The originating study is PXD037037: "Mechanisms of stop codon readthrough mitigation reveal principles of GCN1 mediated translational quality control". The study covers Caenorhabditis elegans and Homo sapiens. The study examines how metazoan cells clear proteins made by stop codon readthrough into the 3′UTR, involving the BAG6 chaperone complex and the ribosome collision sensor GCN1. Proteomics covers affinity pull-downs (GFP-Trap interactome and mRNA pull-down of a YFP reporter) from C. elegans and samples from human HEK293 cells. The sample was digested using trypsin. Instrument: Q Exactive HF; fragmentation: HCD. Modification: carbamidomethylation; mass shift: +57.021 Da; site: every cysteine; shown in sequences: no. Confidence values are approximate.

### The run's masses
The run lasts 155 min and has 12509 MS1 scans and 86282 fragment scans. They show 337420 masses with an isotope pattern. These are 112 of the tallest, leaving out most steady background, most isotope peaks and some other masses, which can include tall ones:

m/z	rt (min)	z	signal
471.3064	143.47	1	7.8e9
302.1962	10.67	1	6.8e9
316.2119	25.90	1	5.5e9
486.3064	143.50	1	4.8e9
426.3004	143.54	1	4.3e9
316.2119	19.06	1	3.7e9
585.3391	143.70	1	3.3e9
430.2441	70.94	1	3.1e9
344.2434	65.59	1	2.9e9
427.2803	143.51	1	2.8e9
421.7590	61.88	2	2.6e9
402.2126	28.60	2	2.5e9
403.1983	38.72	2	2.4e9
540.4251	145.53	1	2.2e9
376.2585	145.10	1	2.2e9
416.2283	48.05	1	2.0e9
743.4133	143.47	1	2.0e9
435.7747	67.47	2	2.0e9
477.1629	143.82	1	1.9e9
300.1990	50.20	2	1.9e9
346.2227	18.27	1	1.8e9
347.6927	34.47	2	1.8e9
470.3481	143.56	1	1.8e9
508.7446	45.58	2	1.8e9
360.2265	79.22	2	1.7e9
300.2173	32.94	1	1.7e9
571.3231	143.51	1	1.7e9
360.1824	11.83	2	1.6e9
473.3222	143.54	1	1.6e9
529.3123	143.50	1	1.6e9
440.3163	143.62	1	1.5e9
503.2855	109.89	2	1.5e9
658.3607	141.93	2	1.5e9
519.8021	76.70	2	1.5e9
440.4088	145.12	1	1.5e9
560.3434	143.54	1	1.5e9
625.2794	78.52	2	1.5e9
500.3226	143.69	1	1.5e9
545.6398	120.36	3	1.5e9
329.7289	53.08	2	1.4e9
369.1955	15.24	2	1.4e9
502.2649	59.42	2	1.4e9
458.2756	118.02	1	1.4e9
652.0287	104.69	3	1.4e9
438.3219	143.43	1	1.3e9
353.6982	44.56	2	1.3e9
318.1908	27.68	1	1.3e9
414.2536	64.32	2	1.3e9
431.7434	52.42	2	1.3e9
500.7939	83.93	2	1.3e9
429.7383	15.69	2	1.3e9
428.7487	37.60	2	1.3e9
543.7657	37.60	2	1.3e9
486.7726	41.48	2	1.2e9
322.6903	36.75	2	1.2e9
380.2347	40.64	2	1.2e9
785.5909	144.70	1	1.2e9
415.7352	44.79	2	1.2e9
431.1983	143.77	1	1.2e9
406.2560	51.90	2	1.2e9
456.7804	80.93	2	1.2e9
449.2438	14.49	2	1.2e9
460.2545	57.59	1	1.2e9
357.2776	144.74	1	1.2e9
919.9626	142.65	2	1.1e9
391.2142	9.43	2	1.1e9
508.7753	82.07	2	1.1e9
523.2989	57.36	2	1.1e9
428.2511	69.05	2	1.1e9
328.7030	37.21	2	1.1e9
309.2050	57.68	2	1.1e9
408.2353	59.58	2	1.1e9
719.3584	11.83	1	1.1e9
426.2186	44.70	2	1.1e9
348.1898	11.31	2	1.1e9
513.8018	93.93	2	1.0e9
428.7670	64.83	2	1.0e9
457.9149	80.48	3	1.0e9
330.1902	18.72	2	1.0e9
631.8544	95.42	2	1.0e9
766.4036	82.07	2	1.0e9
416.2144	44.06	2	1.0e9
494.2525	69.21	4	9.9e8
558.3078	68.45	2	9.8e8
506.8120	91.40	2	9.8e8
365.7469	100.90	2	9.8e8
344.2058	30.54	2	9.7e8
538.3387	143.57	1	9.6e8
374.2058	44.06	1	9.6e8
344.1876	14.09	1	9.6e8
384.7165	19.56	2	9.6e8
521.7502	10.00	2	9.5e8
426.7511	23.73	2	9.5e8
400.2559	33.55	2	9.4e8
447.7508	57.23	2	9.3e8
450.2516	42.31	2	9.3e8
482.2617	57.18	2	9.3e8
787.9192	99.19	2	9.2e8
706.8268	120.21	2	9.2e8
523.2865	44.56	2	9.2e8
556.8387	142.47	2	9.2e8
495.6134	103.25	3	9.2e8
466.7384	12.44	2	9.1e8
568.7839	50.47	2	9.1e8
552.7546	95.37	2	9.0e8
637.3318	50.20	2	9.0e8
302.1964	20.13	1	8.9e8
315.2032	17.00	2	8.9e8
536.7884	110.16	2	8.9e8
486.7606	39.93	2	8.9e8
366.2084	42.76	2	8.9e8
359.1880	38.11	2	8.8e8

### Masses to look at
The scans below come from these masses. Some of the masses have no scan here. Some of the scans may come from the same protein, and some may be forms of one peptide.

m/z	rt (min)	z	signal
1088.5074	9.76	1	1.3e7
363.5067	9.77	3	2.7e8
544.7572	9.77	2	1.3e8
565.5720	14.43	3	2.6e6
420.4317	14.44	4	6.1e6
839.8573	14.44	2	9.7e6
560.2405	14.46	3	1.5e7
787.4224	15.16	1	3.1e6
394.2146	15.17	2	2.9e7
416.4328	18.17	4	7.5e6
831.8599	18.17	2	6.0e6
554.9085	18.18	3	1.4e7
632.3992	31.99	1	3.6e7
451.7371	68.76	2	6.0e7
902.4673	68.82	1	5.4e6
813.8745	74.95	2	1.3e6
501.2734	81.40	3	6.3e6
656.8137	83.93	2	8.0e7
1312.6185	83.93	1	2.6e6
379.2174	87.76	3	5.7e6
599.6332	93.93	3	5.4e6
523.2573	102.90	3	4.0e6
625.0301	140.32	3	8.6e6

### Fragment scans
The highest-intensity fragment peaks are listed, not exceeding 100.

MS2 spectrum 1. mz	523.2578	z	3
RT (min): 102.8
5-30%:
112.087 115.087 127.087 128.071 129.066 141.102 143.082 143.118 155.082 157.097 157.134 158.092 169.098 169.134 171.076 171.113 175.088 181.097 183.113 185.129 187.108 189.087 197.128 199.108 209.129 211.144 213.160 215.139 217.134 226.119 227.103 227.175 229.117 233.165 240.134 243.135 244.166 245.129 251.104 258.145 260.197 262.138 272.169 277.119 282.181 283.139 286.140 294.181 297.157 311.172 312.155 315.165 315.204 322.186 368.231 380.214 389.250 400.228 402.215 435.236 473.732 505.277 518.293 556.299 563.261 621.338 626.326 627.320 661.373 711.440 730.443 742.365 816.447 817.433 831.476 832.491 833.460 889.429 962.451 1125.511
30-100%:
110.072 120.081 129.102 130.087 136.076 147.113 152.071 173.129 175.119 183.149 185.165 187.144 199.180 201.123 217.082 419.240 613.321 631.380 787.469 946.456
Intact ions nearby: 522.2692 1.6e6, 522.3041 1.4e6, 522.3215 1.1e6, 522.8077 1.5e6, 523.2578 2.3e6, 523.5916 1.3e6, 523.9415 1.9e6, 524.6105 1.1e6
Peptide candidates: unassigned

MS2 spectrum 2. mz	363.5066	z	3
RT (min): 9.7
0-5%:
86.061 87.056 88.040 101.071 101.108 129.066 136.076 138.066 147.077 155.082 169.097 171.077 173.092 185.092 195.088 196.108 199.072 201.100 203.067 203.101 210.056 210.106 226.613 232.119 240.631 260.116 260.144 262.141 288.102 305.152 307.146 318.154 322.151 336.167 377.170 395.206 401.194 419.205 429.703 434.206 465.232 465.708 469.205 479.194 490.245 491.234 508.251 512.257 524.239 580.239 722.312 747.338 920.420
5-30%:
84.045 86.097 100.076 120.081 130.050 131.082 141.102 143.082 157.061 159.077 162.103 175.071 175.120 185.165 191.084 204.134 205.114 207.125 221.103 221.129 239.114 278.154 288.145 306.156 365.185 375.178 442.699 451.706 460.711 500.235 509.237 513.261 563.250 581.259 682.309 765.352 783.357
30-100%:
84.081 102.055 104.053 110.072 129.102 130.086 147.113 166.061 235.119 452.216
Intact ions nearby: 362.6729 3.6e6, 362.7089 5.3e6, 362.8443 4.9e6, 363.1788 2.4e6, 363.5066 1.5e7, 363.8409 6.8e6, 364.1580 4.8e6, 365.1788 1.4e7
Peptide candidates:
1. APHTTESSMK, probability 99%
Peak annotations:
imm E-H2O 84.045
imm K-NH3 84.081
imm K 101.108
imm E 102.055
imm M 104.053
imm H 110.072
y1-H2O 129.102
y1-NH3 130.086
a2 141.102
int SS-CO 147.077
y1 147.113
int SS-H2O 157.061
b2 169.097
int SS 175.071
int TT-H2O 185.092
int TT 203.101
int PH-CO 207.125
int HT-H2O 221.103
y4 2+ 226.613
int PH 235.119
int HT 239.114
y2-H2O 260.144
y2 278.154
b3-H2O 288.145
b3 306.156
int PHT-H2O 318.154
int PHT 336.167
y3 365.185
y4-H2O 434.206
y8-H2O 2+ 451.706
y4 452.216
y8 2+ 460.711
int HTTE 469.205
b5-H2O 490.245
y9-H2O 2+ 500.235
b5 508.251
y9 2+ 509.237
y5-H2O 563.250
y5 581.259
y6 682.309
y7-H2O 765.352
y7 783.357
y8 920.420

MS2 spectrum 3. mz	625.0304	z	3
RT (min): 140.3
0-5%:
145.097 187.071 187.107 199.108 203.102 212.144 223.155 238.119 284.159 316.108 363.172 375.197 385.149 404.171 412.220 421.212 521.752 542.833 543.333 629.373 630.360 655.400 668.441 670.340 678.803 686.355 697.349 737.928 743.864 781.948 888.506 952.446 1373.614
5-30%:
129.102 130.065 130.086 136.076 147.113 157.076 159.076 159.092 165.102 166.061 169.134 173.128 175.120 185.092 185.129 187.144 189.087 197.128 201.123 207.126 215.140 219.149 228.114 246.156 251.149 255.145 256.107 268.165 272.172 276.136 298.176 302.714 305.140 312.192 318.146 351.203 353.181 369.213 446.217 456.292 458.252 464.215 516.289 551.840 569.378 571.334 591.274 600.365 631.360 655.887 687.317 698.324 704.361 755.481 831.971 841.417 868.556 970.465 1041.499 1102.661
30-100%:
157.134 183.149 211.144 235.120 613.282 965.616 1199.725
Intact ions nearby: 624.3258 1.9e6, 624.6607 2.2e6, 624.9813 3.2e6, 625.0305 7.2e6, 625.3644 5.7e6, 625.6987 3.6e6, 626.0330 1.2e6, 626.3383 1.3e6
Peptide candidates:
1. PLTSFQPHPLSVIAIPR, probability 99%
Peak annotations:
y1 175.120
a2 183.149
b2 211.144
y2-NH3 255.145
y2 272.172
int PLS 298.176
b3 312.192
b8-NH3 2+ 446.217
y4 456.292
int TSFQ 464.215
y10-H2O 2+ 542.833
y10-NH3 2+ 543.333
y10 2+ 551.840
y5 569.378
y11 2+ 600.365
int PHPLSV 631.360
y12-H2O 2+ 655.400
y12-NH3 2+ 655.887
y6 668.441
y13 2+ 737.928
y7 755.481
y15 2+ 831.971
y8 868.556
y16 2+ 888.506
y9 965.616
y10 1102.661
y11 1199.725

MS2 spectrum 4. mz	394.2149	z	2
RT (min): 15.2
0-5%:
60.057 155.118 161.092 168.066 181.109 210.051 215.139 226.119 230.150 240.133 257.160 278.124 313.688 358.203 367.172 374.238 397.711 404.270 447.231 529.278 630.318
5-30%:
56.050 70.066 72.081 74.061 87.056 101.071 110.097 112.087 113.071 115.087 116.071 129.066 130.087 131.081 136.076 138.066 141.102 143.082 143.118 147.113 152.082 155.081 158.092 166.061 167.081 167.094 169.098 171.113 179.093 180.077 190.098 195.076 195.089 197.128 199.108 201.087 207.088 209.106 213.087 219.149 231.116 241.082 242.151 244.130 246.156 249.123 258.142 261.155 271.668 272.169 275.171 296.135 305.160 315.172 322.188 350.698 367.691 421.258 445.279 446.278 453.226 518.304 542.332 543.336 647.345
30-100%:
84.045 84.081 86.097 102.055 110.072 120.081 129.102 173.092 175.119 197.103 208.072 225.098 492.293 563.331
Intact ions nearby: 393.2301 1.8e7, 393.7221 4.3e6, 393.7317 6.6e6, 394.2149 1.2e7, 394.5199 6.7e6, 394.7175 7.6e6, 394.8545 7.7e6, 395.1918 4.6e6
Peptide candidates:
1. SHAAVFR, probability 99%
Peak annotations:
imm V 72.081
imm H 110.072
imm R-NH3 112.087
imm F 120.081
y1-NH3 158.092
y1 175.119
a2 197.103
b2-H2O 207.088
b2 225.098
int AAV 242.151
b3-H2O 278.124
b3 296.135
y2-NH3 305.160
y2 322.188
y6 2+ 350.698
b4 367.172
y3 421.258
y4 492.293
y5 563.331

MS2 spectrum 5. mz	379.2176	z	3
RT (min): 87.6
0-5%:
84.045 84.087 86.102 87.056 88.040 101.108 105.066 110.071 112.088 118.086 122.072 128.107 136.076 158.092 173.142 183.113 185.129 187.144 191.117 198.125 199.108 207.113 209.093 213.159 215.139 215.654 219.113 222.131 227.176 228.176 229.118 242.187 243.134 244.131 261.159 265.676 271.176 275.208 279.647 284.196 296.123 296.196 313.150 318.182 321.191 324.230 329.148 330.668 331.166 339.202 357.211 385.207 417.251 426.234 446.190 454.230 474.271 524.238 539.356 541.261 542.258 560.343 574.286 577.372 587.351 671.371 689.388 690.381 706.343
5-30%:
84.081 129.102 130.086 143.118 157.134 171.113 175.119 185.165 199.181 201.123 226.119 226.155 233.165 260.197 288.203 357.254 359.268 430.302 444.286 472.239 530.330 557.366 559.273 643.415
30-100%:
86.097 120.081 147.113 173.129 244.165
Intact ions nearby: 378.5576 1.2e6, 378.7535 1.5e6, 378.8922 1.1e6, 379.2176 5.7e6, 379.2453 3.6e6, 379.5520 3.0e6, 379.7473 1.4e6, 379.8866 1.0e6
Peptide candidates:
1. DKLDSFAVIK, probability 99%
Peak annotations:
imm K-NH3 84.081
imm L/I 86.097
a1 88.040
imm K 101.108
imm F 120.081
y1-H2O 129.102
y1-NH3 130.086
y1 147.113
y4 2+ 215.654
b2-H2O 226.119
y2-H2O 242.187
b2 244.131
y2 260.197
int AVI 284.196
int FAV 318.182
b3-H2O 339.202
b3 357.211
y3 359.268
y4 430.302
b4-H2O 454.230
b4 472.239
b5-H2O 541.261
b5 559.273
y5-NH3 560.343
y5 577.372
b6 706.343

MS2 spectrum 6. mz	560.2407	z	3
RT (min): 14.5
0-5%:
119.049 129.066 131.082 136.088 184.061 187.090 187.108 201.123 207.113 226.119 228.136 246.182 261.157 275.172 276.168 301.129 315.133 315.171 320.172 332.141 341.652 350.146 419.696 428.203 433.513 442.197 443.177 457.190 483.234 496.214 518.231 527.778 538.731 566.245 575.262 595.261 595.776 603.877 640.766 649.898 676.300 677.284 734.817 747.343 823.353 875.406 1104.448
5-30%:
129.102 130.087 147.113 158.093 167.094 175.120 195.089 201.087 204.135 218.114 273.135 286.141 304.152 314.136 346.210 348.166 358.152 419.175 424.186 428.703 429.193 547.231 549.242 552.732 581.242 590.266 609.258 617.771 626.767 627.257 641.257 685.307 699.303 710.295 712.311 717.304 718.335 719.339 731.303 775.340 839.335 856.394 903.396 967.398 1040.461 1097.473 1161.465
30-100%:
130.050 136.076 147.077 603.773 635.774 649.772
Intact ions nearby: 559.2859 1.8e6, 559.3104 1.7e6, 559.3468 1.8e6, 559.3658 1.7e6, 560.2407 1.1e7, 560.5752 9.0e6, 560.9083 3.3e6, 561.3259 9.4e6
Peptide candidates:
1. M[Oxidation]RDQYEQHGHYAQ, probability 99%
Peak annotations:
y1-H2O 129.066
y1-NH3 130.050
imm Y 136.076
y1 147.077
int HG-CO 167.094
int HG 195.089
y2-NH3 201.087
y2 218.114
int HY-CO 273.135
int HY 301.129
int GHY 358.152
b3 419.175
b4-CH4SO 483.234
y4 518.231
b4 547.231
b8 2+ 552.732
y5 575.262
b9 2+ 581.242
b10-H2O 2+ 640.766
b10-NH3 2+ 641.257
b10 2+ 649.772
b5 710.295
y6 712.311
b11 2+ 731.303
b6-CH4SO 775.340
y7-NH3 823.353
b6 839.335
b7-CH4SO 903.396
b7 967.398
b8-CH4SO 1040.461
b9-CH4SO 1097.473
b8 1104.448
b9 1161.465

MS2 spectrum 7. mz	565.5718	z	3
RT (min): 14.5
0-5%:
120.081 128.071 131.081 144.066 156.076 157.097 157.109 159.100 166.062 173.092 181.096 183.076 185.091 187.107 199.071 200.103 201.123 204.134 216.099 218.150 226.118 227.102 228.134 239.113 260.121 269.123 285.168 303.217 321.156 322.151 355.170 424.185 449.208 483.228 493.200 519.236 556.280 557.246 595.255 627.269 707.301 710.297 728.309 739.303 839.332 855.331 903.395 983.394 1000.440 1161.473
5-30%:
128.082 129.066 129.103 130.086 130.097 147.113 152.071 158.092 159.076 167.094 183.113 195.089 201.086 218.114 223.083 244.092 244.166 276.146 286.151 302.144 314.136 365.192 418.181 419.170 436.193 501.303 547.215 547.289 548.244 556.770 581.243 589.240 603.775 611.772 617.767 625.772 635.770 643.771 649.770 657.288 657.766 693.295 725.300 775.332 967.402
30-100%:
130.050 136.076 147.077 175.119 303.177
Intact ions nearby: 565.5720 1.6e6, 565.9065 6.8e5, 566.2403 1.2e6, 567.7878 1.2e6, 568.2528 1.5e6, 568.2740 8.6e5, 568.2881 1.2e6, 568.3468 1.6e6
Peptide candidates:
1. M[Oxidation]RDQYEQH[Oxidation]GHYAQ, probability 45%
2. M[Oxidation]RDQYEQHGH[Oxidation]YAQ, probability 30%
3. anything else, probability 25%
The peaks do not settle the modification site.
Peak annotations under the best match:
y1-H2O 129.066
y1-NH3 130.050
imm Y 136.076
y1 147.077
y2-H2O 200.103
y2-NH3 201.086
y2 218.114
a2 276.146
b3-CH4SO 355.170
b3 419.170
b4-CH4SO 483.228
y8 2+ 493.200
b9 2+ 589.240
b10 2+ 657.766
b5 710.297
y6 728.309
b11 2+ 739.303
b6-CH4SO 775.332
b6 839.332
b7-CH4SO 903.395
b7 967.402

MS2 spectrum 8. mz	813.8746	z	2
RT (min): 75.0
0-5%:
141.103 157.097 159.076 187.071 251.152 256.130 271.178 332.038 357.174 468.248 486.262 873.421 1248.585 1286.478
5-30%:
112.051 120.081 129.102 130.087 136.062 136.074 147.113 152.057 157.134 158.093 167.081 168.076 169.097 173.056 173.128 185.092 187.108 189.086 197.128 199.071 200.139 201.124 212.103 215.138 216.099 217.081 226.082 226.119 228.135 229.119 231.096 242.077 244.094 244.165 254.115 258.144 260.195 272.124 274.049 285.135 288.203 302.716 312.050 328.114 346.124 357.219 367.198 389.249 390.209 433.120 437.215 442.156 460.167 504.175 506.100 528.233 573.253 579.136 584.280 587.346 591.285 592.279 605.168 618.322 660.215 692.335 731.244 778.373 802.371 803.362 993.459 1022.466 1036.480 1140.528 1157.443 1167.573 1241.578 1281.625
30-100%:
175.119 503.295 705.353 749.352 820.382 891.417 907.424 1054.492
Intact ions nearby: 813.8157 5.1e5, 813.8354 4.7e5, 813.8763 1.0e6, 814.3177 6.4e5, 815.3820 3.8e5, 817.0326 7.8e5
Peptide candidates:
1. DTENIFSAGTSSNGAR, probability 99%
Peak annotations:
imm F 120.081
y1-NH3 158.093
y1 175.119
a2 189.086
b2-H2O 199.071
int SAG 216.099
b2 217.081
b3-H2O 328.114
b3 346.124
int ENI 357.174
b4-H2O 442.156
b4 460.167
b5 573.253
y6 591.285
y7 692.335
y8 749.352
y9-H2O 802.371
y9-NH3 803.362
y9 820.382
y10 907.424
y11-H2O 1036.480
y11 1054.492
y12 1167.573
y13 1281.625

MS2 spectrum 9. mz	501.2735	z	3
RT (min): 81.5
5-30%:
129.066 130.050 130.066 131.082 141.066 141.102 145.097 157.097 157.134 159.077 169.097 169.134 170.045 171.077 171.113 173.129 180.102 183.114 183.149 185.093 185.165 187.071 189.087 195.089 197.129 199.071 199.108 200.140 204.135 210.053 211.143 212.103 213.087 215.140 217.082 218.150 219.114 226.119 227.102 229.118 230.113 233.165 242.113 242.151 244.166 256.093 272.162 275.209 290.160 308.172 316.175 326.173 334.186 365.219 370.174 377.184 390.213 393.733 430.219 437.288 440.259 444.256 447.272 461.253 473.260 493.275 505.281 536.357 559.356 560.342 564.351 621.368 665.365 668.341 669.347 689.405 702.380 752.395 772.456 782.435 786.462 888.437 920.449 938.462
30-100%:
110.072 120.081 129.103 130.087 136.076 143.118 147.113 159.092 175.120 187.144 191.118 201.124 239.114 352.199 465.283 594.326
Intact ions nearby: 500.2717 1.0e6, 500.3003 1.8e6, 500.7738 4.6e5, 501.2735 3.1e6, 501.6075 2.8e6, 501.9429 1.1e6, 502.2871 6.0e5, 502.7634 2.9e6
Peptide candidates:
1. HTLLVGESATQFAK, probability 99%
Peak annotations:
imm H 110.072
imm F 120.081
y1-H2O 129.103
y1-NH3 130.087
y1 147.113
y3 2+ 183.114
y2-H2O 200.140
y2-NH3 201.124
y2 218.150
b2 239.114
b3-H2O 334.186
b3 352.199
y3 365.219
int TQF 377.184
a4 437.288
b4-H2O 447.272
b4 465.283
y4 493.275
a5 536.357
b5 564.351
y5 594.326
b6 621.368
y6 665.365
b13-H2O 2+ 669.347
y7 752.395
y9-H2O 920.449
y9 938.462

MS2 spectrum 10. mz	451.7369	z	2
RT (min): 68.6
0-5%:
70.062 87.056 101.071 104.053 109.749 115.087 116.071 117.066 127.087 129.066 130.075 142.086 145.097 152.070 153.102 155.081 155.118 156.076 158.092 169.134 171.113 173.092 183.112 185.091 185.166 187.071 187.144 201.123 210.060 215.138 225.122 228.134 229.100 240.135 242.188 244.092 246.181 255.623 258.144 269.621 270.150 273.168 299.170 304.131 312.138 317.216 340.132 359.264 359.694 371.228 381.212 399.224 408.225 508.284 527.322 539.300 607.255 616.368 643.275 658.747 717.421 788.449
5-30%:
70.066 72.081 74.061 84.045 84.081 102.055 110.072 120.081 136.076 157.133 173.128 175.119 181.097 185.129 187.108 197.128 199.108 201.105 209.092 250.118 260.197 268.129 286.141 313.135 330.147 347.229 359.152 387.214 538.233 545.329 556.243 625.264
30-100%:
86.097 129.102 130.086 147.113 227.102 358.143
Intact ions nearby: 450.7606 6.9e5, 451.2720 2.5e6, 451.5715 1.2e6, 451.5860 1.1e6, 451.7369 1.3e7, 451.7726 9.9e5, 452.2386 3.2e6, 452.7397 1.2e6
Peptide candidates:
1. [Acetyl]-M[Oxidation]PATPSLK, probability 95%
Peak annotations:
imm P 70.066
imm T 74.061
imm K-NH3 84.081
imm L/I 86.097
imm M 104.053
y1-H2O 129.102
y1-NH3 130.086
int AT-CO 145.097
y1 147.113
int AT-H2O 155.081
int TP-CO 171.113
int AT 173.092
int SL-CO 173.128
int TP-H2O 181.097
int SL-H2O 183.112
int PS 185.091
int TP 199.108
int SL 201.123
y2-H2O 242.188
y2 260.197
int TPS-H2O 268.129
y5 2+ 273.168
int TPS 286.141
a3 330.147
b3-H2O 340.132
y3 347.229
b3 358.143
int TPSL 399.224
y5-H2O 527.322
b5-H2O 538.233
y5 545.329
b5 556.243
y6 616.368
b6-H2O 625.264
b6 643.275

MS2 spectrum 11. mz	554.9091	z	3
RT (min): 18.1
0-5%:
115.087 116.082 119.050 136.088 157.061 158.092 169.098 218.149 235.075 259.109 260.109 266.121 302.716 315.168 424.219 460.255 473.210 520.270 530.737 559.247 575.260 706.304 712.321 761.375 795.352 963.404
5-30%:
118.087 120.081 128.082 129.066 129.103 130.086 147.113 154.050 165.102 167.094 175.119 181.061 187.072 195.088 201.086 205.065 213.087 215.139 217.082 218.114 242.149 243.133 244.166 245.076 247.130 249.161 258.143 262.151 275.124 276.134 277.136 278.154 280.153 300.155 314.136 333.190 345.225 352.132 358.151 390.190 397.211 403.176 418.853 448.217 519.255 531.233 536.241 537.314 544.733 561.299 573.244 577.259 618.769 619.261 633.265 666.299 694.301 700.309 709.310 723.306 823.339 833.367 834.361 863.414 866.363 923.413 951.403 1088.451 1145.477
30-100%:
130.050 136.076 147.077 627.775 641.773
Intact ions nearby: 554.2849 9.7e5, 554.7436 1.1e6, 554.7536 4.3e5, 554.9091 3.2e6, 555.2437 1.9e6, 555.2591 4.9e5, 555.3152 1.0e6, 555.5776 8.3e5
Compared with scan 6, the neutral mass is about 15.99 Da lighter. Shared peaks include scan 6's y1, y2, y5 and y6. Moved by the same mass: that scan's b3 to 403.176, b4 to 531.233, b5 to 694.301, b6 to 823.339, b7 to 951.403.
Peptide candidates:
1. MRDQYEQHGHYAQ, probability 99%
Peak annotations:
y1-H2O 129.066
y1-NH3 130.050
imm Y 136.076
y1 147.077
y2-NH3 201.086
y2 218.114
b4 2+ 266.121
int GHY 358.151
b3 403.176
b4 531.233
b8 2+ 544.733
b9 2+ 573.244
y5 575.260
b10-NH3 2+ 633.265
b10 2+ 641.773
a5 666.299
b5 694.301
y6 712.321
b11 2+ 723.306
a6 795.352
b6 823.339
b7 951.403
b8 1088.451
b9 1145.477

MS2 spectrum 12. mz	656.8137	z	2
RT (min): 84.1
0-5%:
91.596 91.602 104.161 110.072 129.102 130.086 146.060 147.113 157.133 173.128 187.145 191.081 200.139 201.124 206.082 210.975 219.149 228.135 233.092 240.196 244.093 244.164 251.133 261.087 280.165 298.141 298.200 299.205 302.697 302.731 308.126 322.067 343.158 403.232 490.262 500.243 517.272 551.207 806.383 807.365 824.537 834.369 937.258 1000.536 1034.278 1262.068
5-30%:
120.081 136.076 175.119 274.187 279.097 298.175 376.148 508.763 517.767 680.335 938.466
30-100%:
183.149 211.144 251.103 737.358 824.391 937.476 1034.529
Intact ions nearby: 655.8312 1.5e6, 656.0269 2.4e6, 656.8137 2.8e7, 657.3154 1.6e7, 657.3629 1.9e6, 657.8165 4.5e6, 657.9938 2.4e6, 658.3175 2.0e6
Peptide candidates:
1. DYPLSGYNEVR, probability 99%
Peak annotations:
imm Y 136.076
int LS-CO 173.128
y1 175.119
int PL-CO 183.149
int LS 201.124
int PL 211.144
int NE 244.093
a2 251.103
b2-H2O 261.087
y2 274.187
b2 279.097
int PLS-H2O 280.165
int PLS 298.175
int SGY 308.126
b3 376.148
y3 403.232
y4-NH3 500.243
y9-H2O 2+ 508.763
y4 517.272
y9 2+ 517.767
y5 680.335
y6 737.358
y7-H2O 806.383
y7-NH3 807.365
y7 824.391
y8 937.476
y9 1034.529

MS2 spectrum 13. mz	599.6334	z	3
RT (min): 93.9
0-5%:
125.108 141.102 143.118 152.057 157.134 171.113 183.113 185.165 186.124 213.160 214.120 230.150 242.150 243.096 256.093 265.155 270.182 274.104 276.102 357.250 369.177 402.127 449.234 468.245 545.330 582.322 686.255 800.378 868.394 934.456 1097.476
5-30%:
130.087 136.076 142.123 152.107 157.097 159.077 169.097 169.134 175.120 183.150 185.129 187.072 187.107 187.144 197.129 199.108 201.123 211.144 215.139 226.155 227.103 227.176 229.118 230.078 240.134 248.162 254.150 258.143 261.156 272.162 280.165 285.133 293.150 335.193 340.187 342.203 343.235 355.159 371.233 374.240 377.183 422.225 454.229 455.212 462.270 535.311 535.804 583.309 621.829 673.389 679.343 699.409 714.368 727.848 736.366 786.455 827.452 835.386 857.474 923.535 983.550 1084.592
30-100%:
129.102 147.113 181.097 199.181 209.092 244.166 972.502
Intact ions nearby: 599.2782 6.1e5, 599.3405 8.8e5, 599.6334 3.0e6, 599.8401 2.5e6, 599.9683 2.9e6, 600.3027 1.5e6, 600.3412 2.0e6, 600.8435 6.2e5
Peptide candidates:
1. EPVNDGDFHLQSTLPK, probability 99%
Peak annotations:
y1-H2O 129.102
y1-NH3 130.087
y1 147.113
a2 199.108
b2-H2O 209.092
y2-H2O 226.155
b2 227.103
y2 244.166
y3 357.250
int NDGD 402.127
y8 2+ 462.270
y9 2+ 535.804
y5 545.330
y11 2+ 621.829
y6 673.389
y12 2+ 679.343
y13-NH3 2+ 727.848
y13 2+ 736.366
y8 923.535
Looks chimeric with: LIDASVPELNK/2 at m/z 599.84, with b2 227.176, y2 261.156, b3 342.203, y3 374.240, y6 699.409, y8 857.474, y9 972.502

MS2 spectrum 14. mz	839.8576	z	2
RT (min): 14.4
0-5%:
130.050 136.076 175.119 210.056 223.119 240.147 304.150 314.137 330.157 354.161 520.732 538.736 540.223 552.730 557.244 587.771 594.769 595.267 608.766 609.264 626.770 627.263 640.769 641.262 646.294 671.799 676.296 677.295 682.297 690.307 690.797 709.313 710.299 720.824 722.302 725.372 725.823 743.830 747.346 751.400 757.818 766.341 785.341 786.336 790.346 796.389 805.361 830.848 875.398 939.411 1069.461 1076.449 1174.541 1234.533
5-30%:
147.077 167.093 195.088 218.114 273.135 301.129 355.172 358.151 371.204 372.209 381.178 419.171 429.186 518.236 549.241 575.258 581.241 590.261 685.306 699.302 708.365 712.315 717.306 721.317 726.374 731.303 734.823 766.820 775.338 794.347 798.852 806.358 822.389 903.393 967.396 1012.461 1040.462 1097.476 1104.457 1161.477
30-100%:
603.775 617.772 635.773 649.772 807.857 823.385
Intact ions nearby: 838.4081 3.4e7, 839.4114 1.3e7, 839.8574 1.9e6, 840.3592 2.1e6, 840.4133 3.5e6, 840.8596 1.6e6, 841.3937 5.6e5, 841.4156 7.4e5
Same neutral mass as scan 6, at another charge and at about the same time. Shared peaks include scan 6's b9 2+, b10 2+, b11 2+, y1, y2, y4, y5 and y6.
Peptide candidates:
1. M[Oxidation]RDQYEQHGHYAQ, probability 98%
Peak annotations:
y1-NH3 130.050
imm Y 136.076
y1 147.077
y2 218.114
b2-CH4SO 240.147
b3-CH4SO 355.172
int GHY 358.151
y3 381.178
b3 419.171
int GHYA 429.186
y4 518.236
b8 2+ 552.730
y5 575.258
b9 2+ 581.241
b10-H2O 2+ 640.769
b10-NH3 2+ 641.262
b5-CH4SO 646.294
b10 2+ 649.772
a5 682.297
b5 710.299
y6 712.315
b11-H2O 2+ 722.302
b11 2+ 731.303
b12-H2O 2+ 757.818
y12 2+ 766.341
b12 2+ 766.820
b6-CH4SO 775.338
p-CH4SO 2+ 807.857
p-H2O 2+ 830.848
b7-CH4SO 903.393
b7 967.396
b8-CH4SO 1040.462
b9-CH4SO 1097.476
b8 1104.457
b9 1161.477
b10-CH4SO 1234.533

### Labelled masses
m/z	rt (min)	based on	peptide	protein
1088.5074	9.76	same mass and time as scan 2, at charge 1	APHTTESSMK	rpl-23A.2
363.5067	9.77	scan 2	APHTTESSMK	rpl-23A.2
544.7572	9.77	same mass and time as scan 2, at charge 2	APHTTESSMK	rpl-23A.2
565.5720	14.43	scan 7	M[Oxidation]RDQYEQH[Oxidation]GHYAQ (only a guess)	ndub-5, if the peptide is right
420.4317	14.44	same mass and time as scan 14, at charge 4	M[Oxidation]RDQYEQHGHYAQ	ndub-5
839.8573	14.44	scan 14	M[Oxidation]RDQYEQHGHYAQ	ndub-5
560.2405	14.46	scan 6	M[Oxidation]RDQYEQHGHYAQ	ndub-5
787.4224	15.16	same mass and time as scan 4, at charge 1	SHAAVFR	ndub-5
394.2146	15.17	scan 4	SHAAVFR	ndub-5
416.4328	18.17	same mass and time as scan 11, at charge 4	MRDQYEQHGHYAQ	ndub-5
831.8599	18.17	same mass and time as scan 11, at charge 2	MRDQYEQHGHYAQ	ndub-5
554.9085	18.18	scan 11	MRDQYEQHGHYAQ	ndub-5
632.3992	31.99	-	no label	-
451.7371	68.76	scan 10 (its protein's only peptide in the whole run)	[Acetyl]-M[Oxidation]PATPSLK	TRIM15 (rests on one peptide)
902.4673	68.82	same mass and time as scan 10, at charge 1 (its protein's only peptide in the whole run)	[Acetyl]-M[Oxidation]PATPSLK	TRIM15 (rests on one peptide)
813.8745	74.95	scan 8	DTENIFSAGTSSNGAR	R04B3.2
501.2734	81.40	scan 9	HTLLVGESATQFAK	R04B3.2
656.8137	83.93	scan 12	DYPLSGYNEVR	nuo-2
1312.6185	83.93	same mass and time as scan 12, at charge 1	DYPLSGYNEVR	nuo-2
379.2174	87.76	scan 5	DKLDSFAVIK	rpl-23A.2
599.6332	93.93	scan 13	EPVNDGDFHLQSTLPK	F44E2.4
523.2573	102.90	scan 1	no label	-
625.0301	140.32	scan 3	PLTSFQPHPLSVIAIPR	F44E2.4

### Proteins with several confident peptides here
- Scans 2 and 5: 2 peptides of Large ribosomal subunit protein uL23B (rpl-23A.2, Q20647). These scans cover residues 59-78 of its 146 residues.
- Scans 3 and 13: 2 peptides of Uncharacterized protein F44E2.4 (F44E2.4, P34434). These scans cover residues 405-420 and 667-683 of its 1283 residues.
- Scans 4, 6, 11 and 14: 2 peptides of NADH dehydrogenase [ubiquinone] 1 beta subcomplex subunit 5, mitochondrial (ndub-5, H2KYV1). These scans cover residues 33-39 and 174-186 of its 186 residues. Scan 7 may belong here too.
- Scans 8 and 9: 2 peptides of Putative N(4)-(beta-N-acetylglucosaminyl)-L-asparaginase (R04B3.2, Q21697). These scans cover residues 122-135 and 219-234 of its 363 residues.